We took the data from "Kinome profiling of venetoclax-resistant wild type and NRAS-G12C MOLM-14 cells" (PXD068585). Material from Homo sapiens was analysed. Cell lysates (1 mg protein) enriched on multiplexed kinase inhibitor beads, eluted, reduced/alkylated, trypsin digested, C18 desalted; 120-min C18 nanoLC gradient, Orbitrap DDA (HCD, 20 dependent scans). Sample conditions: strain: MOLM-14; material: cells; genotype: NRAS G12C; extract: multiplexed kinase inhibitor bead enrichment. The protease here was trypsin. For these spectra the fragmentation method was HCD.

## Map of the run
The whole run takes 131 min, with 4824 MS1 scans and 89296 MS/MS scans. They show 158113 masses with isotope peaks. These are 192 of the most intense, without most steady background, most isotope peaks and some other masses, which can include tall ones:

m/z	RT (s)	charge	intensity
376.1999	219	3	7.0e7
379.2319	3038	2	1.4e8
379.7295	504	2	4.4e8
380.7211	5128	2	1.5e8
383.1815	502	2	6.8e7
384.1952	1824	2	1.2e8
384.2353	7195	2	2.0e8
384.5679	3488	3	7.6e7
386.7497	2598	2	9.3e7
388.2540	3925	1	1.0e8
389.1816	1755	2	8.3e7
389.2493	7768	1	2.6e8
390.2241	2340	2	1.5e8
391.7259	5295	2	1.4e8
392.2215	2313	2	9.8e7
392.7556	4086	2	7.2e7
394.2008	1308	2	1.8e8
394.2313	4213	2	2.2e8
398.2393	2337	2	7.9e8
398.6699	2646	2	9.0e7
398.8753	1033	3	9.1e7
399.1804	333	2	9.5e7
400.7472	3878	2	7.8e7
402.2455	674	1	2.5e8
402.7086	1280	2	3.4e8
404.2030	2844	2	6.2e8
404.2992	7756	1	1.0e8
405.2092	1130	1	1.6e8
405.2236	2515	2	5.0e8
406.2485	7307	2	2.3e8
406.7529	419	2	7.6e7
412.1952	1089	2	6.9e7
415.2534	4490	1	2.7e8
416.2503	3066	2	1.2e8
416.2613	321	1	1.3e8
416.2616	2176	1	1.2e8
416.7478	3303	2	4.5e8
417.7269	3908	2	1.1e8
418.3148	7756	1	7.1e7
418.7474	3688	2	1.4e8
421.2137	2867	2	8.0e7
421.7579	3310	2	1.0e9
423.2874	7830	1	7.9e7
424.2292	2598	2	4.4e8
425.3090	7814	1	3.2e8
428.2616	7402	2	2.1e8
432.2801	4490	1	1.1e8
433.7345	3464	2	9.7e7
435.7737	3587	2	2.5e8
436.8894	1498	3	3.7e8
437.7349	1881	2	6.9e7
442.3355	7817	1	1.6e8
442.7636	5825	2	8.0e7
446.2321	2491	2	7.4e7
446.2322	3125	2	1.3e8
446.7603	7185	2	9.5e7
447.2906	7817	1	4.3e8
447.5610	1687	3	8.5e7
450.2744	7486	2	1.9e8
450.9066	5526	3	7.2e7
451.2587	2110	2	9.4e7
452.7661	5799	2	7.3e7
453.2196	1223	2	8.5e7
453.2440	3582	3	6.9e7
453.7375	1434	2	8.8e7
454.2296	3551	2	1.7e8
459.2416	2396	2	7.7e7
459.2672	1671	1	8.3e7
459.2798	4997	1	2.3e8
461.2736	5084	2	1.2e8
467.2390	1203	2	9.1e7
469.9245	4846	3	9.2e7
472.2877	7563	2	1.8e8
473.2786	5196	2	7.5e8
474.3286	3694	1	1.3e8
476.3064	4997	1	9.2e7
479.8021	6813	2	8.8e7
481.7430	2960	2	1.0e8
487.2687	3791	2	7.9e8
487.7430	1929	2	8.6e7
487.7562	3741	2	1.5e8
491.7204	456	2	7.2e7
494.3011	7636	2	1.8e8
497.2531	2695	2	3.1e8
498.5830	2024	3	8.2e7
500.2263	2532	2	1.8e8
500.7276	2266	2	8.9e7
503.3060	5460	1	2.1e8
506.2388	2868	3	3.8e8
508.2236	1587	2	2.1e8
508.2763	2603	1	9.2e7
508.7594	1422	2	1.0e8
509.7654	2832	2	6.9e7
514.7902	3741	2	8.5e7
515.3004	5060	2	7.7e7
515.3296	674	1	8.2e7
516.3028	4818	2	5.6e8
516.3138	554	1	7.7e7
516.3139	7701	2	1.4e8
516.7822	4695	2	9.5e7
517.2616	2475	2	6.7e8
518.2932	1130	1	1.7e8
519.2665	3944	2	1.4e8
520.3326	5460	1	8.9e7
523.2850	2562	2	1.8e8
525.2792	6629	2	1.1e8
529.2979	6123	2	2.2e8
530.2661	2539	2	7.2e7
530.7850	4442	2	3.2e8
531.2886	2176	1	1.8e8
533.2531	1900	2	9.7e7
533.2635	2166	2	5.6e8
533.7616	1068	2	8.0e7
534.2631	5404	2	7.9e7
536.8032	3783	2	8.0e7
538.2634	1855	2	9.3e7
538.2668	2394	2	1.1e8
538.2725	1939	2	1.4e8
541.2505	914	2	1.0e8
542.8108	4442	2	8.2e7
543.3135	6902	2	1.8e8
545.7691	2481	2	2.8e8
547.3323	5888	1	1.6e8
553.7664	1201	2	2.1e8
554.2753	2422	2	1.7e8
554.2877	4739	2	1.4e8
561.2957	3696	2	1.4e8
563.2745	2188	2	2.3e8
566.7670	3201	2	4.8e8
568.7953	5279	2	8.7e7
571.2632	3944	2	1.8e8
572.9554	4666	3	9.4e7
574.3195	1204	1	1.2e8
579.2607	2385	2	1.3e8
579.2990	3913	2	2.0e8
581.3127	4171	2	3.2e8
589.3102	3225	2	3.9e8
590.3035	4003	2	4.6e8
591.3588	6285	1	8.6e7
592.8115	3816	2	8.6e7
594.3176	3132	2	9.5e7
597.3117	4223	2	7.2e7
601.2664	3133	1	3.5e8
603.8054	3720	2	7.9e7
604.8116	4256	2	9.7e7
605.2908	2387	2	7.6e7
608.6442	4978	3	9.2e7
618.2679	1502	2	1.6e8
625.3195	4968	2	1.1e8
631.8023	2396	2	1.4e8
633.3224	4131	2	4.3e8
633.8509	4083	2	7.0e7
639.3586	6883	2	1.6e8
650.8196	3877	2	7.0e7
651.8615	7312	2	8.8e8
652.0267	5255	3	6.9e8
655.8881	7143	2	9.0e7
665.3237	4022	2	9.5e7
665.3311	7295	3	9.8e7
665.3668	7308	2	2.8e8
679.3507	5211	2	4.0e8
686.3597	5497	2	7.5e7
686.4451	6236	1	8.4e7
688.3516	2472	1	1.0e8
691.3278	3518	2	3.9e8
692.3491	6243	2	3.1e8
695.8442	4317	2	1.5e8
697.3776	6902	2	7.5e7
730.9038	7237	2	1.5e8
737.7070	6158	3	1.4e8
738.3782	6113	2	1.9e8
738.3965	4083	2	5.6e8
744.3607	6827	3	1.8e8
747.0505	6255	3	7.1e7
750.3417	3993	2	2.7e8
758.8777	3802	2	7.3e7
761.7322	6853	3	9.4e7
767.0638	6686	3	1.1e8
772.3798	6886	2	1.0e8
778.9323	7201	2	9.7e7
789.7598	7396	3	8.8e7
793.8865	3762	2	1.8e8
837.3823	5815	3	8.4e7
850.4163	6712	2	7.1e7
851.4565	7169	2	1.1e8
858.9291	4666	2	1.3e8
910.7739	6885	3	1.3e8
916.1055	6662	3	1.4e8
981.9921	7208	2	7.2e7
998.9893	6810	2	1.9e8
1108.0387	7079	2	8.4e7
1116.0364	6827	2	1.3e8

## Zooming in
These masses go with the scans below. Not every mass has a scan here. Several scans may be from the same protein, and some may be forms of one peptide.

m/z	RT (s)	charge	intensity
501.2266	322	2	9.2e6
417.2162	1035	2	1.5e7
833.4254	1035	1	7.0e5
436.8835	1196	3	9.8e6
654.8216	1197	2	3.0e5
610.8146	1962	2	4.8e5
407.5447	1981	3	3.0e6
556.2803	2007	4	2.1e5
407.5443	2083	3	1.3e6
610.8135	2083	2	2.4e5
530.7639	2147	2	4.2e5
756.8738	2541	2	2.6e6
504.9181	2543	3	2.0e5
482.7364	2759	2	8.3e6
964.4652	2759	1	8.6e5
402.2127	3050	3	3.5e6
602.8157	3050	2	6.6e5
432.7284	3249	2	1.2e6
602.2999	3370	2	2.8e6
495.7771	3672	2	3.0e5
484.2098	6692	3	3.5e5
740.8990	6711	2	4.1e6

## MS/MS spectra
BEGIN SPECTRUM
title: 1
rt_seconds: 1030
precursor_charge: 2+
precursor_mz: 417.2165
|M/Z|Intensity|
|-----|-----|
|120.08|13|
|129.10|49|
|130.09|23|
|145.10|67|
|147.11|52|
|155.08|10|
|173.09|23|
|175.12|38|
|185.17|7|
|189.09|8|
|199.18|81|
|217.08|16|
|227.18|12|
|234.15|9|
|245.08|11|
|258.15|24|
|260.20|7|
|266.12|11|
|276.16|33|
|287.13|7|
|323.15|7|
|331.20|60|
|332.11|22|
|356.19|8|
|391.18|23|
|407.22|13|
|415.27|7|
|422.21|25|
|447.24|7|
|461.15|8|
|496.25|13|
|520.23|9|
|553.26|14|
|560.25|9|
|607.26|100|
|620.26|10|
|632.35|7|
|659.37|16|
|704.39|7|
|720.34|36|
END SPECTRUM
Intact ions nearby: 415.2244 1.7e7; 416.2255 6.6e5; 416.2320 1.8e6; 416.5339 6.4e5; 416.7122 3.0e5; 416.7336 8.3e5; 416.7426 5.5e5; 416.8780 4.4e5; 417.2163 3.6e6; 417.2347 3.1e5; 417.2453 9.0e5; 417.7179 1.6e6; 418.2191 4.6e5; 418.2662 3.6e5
Peak assignments: y1+ 147.11, y2+ 276.16, y3+ 391.18, y4+ 520.23, y5+ 607.26, y6+ 720.34, b2+ 227.18, y1-H2O+ 129.10, y1-NH3+ 130.09, y2-H2O+ 258.15, a2+ 199.18, internal-SE-CO 189.09, internal-SE 217.08, internal-ED 245.08, internal-SED 332.11, internal-SEDE 461.15
ID: IISEDEK
Match confidence: 99%

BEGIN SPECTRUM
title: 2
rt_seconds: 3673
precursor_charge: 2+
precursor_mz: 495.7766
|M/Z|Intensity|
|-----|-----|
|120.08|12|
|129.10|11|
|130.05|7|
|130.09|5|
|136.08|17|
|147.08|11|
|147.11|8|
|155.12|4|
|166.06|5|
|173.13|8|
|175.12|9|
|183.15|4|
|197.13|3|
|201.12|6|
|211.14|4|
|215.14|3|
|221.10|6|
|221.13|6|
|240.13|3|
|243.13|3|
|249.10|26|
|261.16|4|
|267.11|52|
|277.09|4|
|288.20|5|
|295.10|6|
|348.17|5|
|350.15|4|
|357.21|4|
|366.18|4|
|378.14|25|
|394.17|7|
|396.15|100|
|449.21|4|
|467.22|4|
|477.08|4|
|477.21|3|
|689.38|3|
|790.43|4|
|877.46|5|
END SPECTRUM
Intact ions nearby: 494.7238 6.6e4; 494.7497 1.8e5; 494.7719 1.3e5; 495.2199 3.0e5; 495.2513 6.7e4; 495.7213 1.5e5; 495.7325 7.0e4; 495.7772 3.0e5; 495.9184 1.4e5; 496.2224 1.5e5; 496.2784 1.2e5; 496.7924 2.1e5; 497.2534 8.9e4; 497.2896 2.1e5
Peak assignments: y1+ 147.11, y2+ 261.16, y6+ 689.38, y7+ 790.43, y8+ 877.46, b2+ 201.12, y1-H2O+ 129.10, y1-NH3+ 130.09, y3-NH3+ 357.21, a2+ 173.13
ID: LSTDLSLNK
Match confidence: 90%

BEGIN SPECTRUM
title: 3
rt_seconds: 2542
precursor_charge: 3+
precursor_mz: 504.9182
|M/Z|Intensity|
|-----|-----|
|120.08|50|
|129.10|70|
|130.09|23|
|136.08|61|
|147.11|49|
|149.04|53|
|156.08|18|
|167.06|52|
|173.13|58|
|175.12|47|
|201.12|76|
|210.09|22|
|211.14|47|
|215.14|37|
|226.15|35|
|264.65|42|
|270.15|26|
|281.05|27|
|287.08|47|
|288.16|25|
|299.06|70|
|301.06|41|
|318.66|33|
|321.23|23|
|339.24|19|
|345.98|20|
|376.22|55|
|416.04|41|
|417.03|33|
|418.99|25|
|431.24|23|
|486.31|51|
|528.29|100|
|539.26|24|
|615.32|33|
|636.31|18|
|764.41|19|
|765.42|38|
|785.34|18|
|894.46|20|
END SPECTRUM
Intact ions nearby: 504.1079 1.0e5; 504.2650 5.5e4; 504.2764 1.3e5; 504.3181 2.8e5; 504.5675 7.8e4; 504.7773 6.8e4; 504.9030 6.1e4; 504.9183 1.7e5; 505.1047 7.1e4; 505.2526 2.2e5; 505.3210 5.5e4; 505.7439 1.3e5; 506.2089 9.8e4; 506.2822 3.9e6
Peak assignments: y1+ 175.12, y4+ 431.24, y5+ 528.29, y5++ 264.65, y6+ 615.32, b8+ 785.34
ID: QVAEQGGDLSPAANR
Match confidence: 90%

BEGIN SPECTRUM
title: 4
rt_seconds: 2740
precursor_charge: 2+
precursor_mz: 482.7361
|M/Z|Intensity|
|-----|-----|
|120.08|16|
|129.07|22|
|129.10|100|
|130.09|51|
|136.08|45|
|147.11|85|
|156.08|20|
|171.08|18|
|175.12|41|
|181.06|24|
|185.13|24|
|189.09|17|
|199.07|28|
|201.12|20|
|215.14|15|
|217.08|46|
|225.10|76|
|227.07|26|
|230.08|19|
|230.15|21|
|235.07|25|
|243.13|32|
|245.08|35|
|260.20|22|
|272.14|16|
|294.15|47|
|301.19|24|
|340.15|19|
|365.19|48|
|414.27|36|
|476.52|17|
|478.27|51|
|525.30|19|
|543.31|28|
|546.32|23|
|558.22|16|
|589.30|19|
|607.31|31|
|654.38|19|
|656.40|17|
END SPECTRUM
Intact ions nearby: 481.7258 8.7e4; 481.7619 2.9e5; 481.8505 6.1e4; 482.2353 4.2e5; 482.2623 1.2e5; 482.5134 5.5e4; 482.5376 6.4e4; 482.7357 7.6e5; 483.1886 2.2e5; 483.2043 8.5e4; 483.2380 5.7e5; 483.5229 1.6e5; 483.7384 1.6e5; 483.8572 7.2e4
Peak assignments: y1+ 147.11, y2+ 294.15, y3+ 365.19, y4+ 478.27, y5+ 607.31, b2+ 245.08, y1-H2O+ 129.10, y1-NH3+ 130.09, y2-CH4SO+ 230.15, y3-CH4SO+ 301.19, y4-CH4SO+ 414.27, y5-CH4SO+ 543.31, y5-H2O+ 589.30, y6-CH4SO+ 656.40, b2-H2O+ 227.07, b3-H2O+ 340.15, a2+ 217.08
ID: EDLELAM[Oxidation]K
Match confidence: 99%

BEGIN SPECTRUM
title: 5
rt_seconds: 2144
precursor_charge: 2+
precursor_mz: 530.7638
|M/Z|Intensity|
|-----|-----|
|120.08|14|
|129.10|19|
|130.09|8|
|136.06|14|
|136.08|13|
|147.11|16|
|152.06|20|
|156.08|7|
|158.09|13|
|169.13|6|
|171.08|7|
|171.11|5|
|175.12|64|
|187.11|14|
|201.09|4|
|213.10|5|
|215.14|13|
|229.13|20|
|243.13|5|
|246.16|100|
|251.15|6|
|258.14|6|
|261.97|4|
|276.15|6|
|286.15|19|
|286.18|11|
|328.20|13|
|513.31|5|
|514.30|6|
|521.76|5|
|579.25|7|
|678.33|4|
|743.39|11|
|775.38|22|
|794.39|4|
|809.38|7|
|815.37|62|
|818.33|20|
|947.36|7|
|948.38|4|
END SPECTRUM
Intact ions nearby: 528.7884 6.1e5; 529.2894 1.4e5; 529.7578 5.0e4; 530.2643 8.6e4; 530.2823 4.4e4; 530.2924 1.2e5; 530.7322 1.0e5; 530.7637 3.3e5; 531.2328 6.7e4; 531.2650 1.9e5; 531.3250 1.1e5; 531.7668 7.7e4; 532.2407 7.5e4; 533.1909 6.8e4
Peak assignments: y1+ 175.12, y2+ 246.16, y5+ 579.25, y6+ 678.33, y7+ 775.38, b2+ 286.15, b7+ 815.37, y1-NH3+ 158.09, y2-NH3+ 229.13, prec-H2O++ 521.76, internal-VS 187.11
ID: [Acetyl]-SRPVSMDAR
Match confidence: 85%
Not ruled out: another sequence or form (prob. 15%)

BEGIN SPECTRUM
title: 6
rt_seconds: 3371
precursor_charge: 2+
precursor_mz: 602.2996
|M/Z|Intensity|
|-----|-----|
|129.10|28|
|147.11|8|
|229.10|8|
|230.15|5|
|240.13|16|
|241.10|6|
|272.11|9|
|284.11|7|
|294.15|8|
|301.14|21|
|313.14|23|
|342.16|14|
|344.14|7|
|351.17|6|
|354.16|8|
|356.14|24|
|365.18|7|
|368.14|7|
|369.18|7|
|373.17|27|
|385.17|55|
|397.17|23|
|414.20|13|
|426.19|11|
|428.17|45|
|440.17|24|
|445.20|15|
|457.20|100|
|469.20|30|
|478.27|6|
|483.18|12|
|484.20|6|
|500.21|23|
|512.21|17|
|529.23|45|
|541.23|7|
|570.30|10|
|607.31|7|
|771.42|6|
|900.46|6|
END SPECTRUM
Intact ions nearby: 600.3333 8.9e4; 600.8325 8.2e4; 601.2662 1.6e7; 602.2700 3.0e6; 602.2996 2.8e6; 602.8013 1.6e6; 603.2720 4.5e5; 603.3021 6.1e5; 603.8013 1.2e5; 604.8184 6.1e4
Relative to scan 4, the neutral mass is about 239.13 Da heavier. Shared peaks include scan 4's y1+, y2+, y3+, y4+ and y5+. Moved by the same mass: that scan's b2+ to 484.20 (b4+ here).
Peak assignments: y1+ 147.11, y2+ 294.15, y3+ 365.18, y4+ 478.27, y5+ 607.31, b2+ 240.13, b3+ 369.18, b4+ 484.20, y1-H2O+ 129.10, y2-CH4SO+ 230.15, y7-CH4SO+ 771.42, y8-CH4SO+ 900.46, b3-H2O+ 351.17, prec-CH4SO++ 570.30
ID: [Gln->pyro-Glu]-QKEDLELAM[Oxidation]K
Match confidence: 90%

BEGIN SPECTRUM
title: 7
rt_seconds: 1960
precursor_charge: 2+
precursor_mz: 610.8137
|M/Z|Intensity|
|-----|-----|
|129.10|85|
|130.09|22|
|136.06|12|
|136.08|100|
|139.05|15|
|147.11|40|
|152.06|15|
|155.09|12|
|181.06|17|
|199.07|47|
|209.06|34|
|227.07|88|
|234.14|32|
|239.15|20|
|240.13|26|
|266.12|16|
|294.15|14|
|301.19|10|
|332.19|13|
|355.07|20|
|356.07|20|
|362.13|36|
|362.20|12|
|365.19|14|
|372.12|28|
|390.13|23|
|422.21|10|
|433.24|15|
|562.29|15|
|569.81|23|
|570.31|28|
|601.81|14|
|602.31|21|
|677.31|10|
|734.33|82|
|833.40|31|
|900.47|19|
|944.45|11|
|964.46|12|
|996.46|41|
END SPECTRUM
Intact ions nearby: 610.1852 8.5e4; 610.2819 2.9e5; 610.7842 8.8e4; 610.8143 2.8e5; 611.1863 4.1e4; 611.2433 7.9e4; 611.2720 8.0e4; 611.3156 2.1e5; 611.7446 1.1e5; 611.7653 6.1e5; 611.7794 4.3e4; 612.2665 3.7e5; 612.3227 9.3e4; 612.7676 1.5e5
Relative to scan 6, this peptide measures about 17.03 Da heavier. The peaks in common include scan 6's y1+, y2+ and y3+.
Peak assignments: y1+ 147.11, y2+ 294.15, y3+ 365.19, y8+ 964.46, y1-H2O+ 129.10, y1-NH3+ 130.09, y3-CH4SO+ 301.19, y8-CH4SO+ 900.47, b2-H2O+ 239.15, b2-NH3+ 240.13, prec-H2O++ 601.81, prec-NH3++ 602.31
ID: QKEDLELAM[Oxidation]K
Match confidence: 90%

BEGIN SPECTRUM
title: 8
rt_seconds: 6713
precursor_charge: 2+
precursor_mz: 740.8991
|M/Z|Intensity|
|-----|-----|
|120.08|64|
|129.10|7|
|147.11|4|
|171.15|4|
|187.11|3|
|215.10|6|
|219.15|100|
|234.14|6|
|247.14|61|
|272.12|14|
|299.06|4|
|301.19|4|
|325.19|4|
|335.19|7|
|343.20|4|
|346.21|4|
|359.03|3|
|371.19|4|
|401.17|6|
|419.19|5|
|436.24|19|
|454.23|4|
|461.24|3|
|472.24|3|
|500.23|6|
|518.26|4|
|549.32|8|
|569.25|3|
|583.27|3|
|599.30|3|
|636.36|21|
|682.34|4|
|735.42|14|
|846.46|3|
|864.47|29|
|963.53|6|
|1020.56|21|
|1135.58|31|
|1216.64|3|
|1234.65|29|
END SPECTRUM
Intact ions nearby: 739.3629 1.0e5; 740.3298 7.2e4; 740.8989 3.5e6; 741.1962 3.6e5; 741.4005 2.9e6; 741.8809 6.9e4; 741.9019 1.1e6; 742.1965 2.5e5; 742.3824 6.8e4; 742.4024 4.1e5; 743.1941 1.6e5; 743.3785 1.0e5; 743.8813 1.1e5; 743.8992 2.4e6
Peak assignments: y1+ 147.11, y2+ 234.14, y3+ 335.19, y4+ 436.24, y5+ 549.32, y6+ 636.36, y7+ 735.42, y8+ 864.47, y9+ 963.53, y10+ 1020.56, y11+ 1135.58, y12+ 1234.65, b2+ 247.14, b3+ 346.21, b4+ 461.24, b5+ 518.26, y1-H2O+ 129.10, y8-H2O+ 846.46, y12-H2O+ 1216.64, a2+ 219.15, internal-VS 187.11, internal-VD 215.10, internal-VDG 272.12, internal-VVDG 371.19, internal-DGVE 401.17, imm(F) 120.08
ID: FVVDGVEVSITTSK
Match confidence: 99%

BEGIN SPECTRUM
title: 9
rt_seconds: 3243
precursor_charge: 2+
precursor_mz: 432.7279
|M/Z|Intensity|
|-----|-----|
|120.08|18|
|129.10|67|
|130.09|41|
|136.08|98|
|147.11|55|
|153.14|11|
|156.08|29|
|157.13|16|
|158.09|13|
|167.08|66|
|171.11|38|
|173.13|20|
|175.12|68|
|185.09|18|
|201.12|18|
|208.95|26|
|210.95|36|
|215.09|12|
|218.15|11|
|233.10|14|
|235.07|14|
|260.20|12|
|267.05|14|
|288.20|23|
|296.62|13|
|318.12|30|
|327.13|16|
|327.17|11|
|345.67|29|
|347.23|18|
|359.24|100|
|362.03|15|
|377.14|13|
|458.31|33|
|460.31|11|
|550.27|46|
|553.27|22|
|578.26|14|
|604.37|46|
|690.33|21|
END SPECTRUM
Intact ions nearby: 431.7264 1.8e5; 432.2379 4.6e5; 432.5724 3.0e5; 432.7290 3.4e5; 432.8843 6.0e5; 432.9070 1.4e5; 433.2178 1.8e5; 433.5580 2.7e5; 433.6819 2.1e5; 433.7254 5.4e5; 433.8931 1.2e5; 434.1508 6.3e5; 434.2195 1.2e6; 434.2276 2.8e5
Peak assignments: y1+ 147.11, y2+ 260.20, y3+ 347.23, y4+ 460.31, y6+ 604.37, y1-H2O+ 129.10, y1-NH3+ 130.09, a2+ 233.10
ID: EMGSLSIK
Match confidence: 99%

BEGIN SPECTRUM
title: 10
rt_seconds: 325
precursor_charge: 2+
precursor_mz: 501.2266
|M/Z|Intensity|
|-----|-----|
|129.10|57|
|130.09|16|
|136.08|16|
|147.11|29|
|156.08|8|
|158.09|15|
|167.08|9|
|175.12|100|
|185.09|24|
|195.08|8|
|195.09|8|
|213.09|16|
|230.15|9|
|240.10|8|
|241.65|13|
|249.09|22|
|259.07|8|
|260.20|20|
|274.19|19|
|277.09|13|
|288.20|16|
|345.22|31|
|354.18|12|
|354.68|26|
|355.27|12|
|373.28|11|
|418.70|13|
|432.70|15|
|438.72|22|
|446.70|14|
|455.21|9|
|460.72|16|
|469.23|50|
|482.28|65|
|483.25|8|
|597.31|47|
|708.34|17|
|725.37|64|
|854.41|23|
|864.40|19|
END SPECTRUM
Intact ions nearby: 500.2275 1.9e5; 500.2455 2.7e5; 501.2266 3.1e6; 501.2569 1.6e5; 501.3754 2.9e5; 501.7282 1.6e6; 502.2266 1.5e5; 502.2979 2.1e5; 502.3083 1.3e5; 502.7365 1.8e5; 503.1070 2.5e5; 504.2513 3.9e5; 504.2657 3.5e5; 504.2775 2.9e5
Peak assignments: y1+ 175.12, y2+ 274.19, y3+ 345.22, y4+ 482.28, y4++ 241.65, y5+ 597.31, y6+ 725.37, y7+ 854.41, b2+ 277.09, y1-NH3+ 158.09, y6-NH3+ 708.34, y6-H2O++ 354.18, y6-NH3++ 354.68, y7-H2O++ 418.70, b2-CH4SO+ 213.09, b2-H2O+ 259.07, a2+ 249.09, prec-CH4SO++ 469.23
ID: M[Oxidation]EQDHAVR
Match confidence: 99%

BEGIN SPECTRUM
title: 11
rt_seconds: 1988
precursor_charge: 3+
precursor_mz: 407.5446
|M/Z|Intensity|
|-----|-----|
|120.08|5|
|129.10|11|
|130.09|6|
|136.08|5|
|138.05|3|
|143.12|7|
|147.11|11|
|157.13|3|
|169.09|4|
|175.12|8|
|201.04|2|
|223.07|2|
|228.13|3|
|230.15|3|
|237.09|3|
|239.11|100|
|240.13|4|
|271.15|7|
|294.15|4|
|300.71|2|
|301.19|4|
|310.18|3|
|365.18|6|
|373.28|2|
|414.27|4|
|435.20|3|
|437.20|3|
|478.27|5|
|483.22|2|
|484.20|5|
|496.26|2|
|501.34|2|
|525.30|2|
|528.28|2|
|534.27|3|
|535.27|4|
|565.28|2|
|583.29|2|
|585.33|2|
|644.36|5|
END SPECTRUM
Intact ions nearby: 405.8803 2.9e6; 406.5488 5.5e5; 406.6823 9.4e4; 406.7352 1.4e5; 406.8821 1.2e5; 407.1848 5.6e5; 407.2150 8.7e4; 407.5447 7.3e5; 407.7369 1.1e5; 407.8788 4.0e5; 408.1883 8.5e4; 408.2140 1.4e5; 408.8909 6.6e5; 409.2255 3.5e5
Same neutral mass as scan 7, in a different charge state and at about the same time. The peaks in common include that scan's y1+, y2+ and y3+.
Peak assignments: y1+ 147.11, y2+ 294.15, y3+ 365.18, y4+ 478.27, y1-H2O+ 129.10, y1-NH3+ 130.09, y2-CH4SO+ 230.15, y3-CH4SO+ 301.19, y4-CH4SO+ 414.27, b2-NH3+ 240.13, b2-H2O++ 120.08, b4-H2O+ 483.22, b4-NH3+ 484.20
ID: QKEDLELAM[Oxidation]K
Match confidence: 90%

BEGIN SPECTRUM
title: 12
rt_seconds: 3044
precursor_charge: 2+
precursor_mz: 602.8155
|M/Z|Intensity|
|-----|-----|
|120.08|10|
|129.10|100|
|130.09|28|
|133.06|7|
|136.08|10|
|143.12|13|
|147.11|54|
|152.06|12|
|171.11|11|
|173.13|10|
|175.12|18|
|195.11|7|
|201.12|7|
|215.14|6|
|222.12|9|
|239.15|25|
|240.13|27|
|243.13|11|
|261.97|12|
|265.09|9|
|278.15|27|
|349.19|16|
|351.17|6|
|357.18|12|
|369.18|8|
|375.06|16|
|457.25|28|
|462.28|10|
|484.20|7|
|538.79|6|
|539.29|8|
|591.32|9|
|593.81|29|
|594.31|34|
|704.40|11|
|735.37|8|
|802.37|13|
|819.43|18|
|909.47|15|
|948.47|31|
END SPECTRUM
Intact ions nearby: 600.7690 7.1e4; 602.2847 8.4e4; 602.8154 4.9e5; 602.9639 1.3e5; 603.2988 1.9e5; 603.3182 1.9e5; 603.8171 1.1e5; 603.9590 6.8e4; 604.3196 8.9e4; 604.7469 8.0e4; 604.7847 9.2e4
Compared with scan 11, the neutral mass is about 16.00 Da lighter. Recurring here: that scan's y1+. Moved by the same mass: that scan's y2+ to 278.15, y3+ to 349.19, y4+ to 462.28.
Peak assignments: y1+ 147.11, y2+ 278.15, y3+ 349.19, y4+ 462.28, y5+ 591.32, y6+ 704.40, y7+ 819.43, y8+ 948.47, y9++ 538.79, y1-H2O+ 129.10, y1-NH3+ 130.09, b2-H2O+ 239.15, b2-NH3+ 240.13, b3-NH3+ 369.18, b4-NH3+ 484.20, b8-H2O+ 909.47, prec-H2O++ 593.81, prec-NH3++ 594.31, internal-LE-CO 215.14, internal-LE 243.13, y9++ isotope 539.29
ID: QKEDLELAMK
Match confidence: 99%

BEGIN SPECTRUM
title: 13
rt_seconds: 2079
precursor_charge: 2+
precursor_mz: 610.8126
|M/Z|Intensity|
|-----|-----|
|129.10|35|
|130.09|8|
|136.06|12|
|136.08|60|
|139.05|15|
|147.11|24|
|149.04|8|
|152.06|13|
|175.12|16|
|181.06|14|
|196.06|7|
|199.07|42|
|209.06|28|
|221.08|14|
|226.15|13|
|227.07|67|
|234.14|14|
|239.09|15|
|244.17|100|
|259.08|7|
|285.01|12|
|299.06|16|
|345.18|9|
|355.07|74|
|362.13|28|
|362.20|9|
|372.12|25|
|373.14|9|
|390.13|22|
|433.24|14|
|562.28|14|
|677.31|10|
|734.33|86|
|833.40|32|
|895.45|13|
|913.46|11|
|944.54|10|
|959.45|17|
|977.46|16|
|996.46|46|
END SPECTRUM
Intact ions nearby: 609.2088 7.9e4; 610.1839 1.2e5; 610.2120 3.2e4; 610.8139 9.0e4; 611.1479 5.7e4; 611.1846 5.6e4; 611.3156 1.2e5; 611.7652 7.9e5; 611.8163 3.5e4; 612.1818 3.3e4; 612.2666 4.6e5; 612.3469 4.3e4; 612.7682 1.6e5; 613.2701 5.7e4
Peak assignments: y1+ 147.11, y2+ 244.17, y9+ 944.54, b9+ 977.46, y1-H2O+ 129.10, y1-NH3+ 130.09, y2-H2O+ 226.15, b2-H2O+ 259.08, b9-CH4SO+ 913.46, b9-H2O+ 959.45, internal-GSLS 345.18
ID: EM[Oxidation]GSLSIKDPK
Match confidence: 90%

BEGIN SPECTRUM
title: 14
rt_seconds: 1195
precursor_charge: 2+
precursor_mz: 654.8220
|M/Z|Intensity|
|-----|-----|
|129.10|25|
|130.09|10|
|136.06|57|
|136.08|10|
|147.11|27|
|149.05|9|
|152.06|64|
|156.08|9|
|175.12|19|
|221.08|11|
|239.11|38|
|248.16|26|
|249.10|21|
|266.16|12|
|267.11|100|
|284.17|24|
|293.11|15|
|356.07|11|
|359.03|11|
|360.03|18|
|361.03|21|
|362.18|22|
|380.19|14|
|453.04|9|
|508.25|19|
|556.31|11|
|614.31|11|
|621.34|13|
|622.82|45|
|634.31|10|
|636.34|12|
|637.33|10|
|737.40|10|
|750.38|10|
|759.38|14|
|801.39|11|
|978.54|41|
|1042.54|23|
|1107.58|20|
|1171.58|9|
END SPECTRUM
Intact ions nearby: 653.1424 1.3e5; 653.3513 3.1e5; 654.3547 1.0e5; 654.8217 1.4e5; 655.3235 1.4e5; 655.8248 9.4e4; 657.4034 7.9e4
Peak assignments: y1+ 147.11, y2+ 284.17, y6+ 801.39, y8+ 1042.54, y9+ 1171.58, b2+ 267.11, b3+ 380.19, b4+ 508.25, b5+ 621.34, b6+ 750.38, y1-H2O+ 129.10, y1-NH3+ 130.09, y2-H2O+ 266.16, y6-CH4SO+ 737.40, y8-CH4SO+ 978.54, y9-CH4SO+ 1107.58, b2-H2O+ 249.10, b3-H2O+ 362.18, a2+ 239.11, prec-CH4SO++ 622.82
ID: HELQLEQM[Oxidation]HK
Match confidence: 99%

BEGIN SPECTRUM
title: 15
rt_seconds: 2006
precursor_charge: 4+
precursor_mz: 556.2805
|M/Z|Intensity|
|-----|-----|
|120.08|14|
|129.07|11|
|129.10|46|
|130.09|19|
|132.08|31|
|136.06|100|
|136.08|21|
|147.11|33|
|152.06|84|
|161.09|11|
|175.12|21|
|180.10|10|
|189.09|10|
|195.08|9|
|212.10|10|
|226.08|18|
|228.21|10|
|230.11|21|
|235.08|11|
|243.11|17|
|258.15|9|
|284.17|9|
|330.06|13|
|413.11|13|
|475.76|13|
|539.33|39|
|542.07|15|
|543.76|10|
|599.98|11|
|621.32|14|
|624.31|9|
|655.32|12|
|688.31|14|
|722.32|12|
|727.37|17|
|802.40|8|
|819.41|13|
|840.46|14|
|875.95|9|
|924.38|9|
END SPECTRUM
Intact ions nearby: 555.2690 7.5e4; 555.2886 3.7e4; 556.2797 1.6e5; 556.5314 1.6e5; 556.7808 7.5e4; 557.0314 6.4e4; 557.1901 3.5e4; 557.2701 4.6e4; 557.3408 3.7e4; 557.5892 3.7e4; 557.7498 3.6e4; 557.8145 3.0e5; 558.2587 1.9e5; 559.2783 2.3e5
Peak assignments: y1+ 147.11, y2+ 284.17, y5+ 688.31, y13++ 819.41, y14++ 875.95, b2+ 243.11, y1-H2O+ 129.10, y1-NH3+ 130.09, y5-CH4SO+ 624.31, b2-NH3+ 226.08
ID: NQTQLSNKHELQLEQM[Oxidation]HK
Match confidence: 90%

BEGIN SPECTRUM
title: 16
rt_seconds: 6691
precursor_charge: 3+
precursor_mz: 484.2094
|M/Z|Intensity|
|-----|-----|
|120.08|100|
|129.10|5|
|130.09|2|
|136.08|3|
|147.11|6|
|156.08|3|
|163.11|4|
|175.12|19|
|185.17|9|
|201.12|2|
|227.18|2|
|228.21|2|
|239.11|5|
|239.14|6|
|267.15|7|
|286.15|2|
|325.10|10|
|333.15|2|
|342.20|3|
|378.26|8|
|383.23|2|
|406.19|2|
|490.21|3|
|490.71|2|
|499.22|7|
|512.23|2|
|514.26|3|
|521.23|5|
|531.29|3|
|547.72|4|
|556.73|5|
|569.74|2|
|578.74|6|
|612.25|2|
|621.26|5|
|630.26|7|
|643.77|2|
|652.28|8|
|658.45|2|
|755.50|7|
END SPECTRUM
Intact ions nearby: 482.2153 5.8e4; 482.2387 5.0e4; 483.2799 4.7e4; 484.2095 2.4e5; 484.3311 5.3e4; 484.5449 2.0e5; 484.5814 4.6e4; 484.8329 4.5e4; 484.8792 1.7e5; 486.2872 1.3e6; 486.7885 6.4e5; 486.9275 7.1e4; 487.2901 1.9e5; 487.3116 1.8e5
Peak assignments: y1+ 175.12, y4+ 531.29, y6++ 406.19, y8++ 521.23, y9++ 578.74, y10++ 652.28, y2-H2O+ 286.15, y4-NH3+ 514.26, y8-H2O++ 512.23, y9-H2O++ 569.74, a2+ 267.15, imm(F) 120.08
ID: FFDTELENLER + a calcium ion in place of two protons (+37.947 Da) (site open)
Match confidence: 90%

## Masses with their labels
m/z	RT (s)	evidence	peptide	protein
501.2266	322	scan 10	M[Oxidation]EQDHAVR	STK10
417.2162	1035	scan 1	IISEDEK	STK10
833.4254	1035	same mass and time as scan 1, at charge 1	IISEDEK	STK10
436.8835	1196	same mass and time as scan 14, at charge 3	HELQLEQM[Oxidation]HK	STK10
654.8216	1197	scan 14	HELQLEQM[Oxidation]HK	STK10
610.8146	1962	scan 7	QKEDLELAM[Oxidation]K	STK10
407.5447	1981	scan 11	QKEDLELAM[Oxidation]K	STK10
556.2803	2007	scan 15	NQTQLSNKHELQLEQM[Oxidation]HK	STK10
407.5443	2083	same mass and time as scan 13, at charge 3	EM[Oxidation]GSLSIKDPK	STK10
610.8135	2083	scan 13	EM[Oxidation]GSLSIKDPK	STK10
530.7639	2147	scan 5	[Acetyl]-SRPVSMDAR	STK10
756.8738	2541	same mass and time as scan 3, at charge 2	QVAEQGGDLSPAANR	STK10
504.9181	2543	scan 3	QVAEQGGDLSPAANR	STK10
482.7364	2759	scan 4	EDLELAM[Oxidation]K	STK10
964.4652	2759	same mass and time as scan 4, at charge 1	EDLELAM[Oxidation]K	STK10
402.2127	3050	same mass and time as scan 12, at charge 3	QKEDLELAMK	STK10
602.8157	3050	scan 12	QKEDLELAMK	STK10
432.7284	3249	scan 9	EMGSLSIK	STK10
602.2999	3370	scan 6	[Gln->pyro-Glu]-QKEDLELAM[Oxidation]K	STK10
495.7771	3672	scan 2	LSTDLSLNK	STK10
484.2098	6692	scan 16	FFDTELENLER + a calcium ion in place of two protons (+37.947 Da) (site open)	STK10
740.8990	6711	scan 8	FVVDGVEVSITTSK	STK10

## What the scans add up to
- Scans 1, 2, 3, 4, 5, 6, 7, 8, 9, 10, 11, 12, 13, 14, 15 and 16: 13 peptides of Serine/threonine-protein kinase 10 (STK10, O94804). These scans cover residues 413-421, 429-443, 502-521, 533-553, 579-596, 608-618, 627-634 and 702-711 of its 968 residues.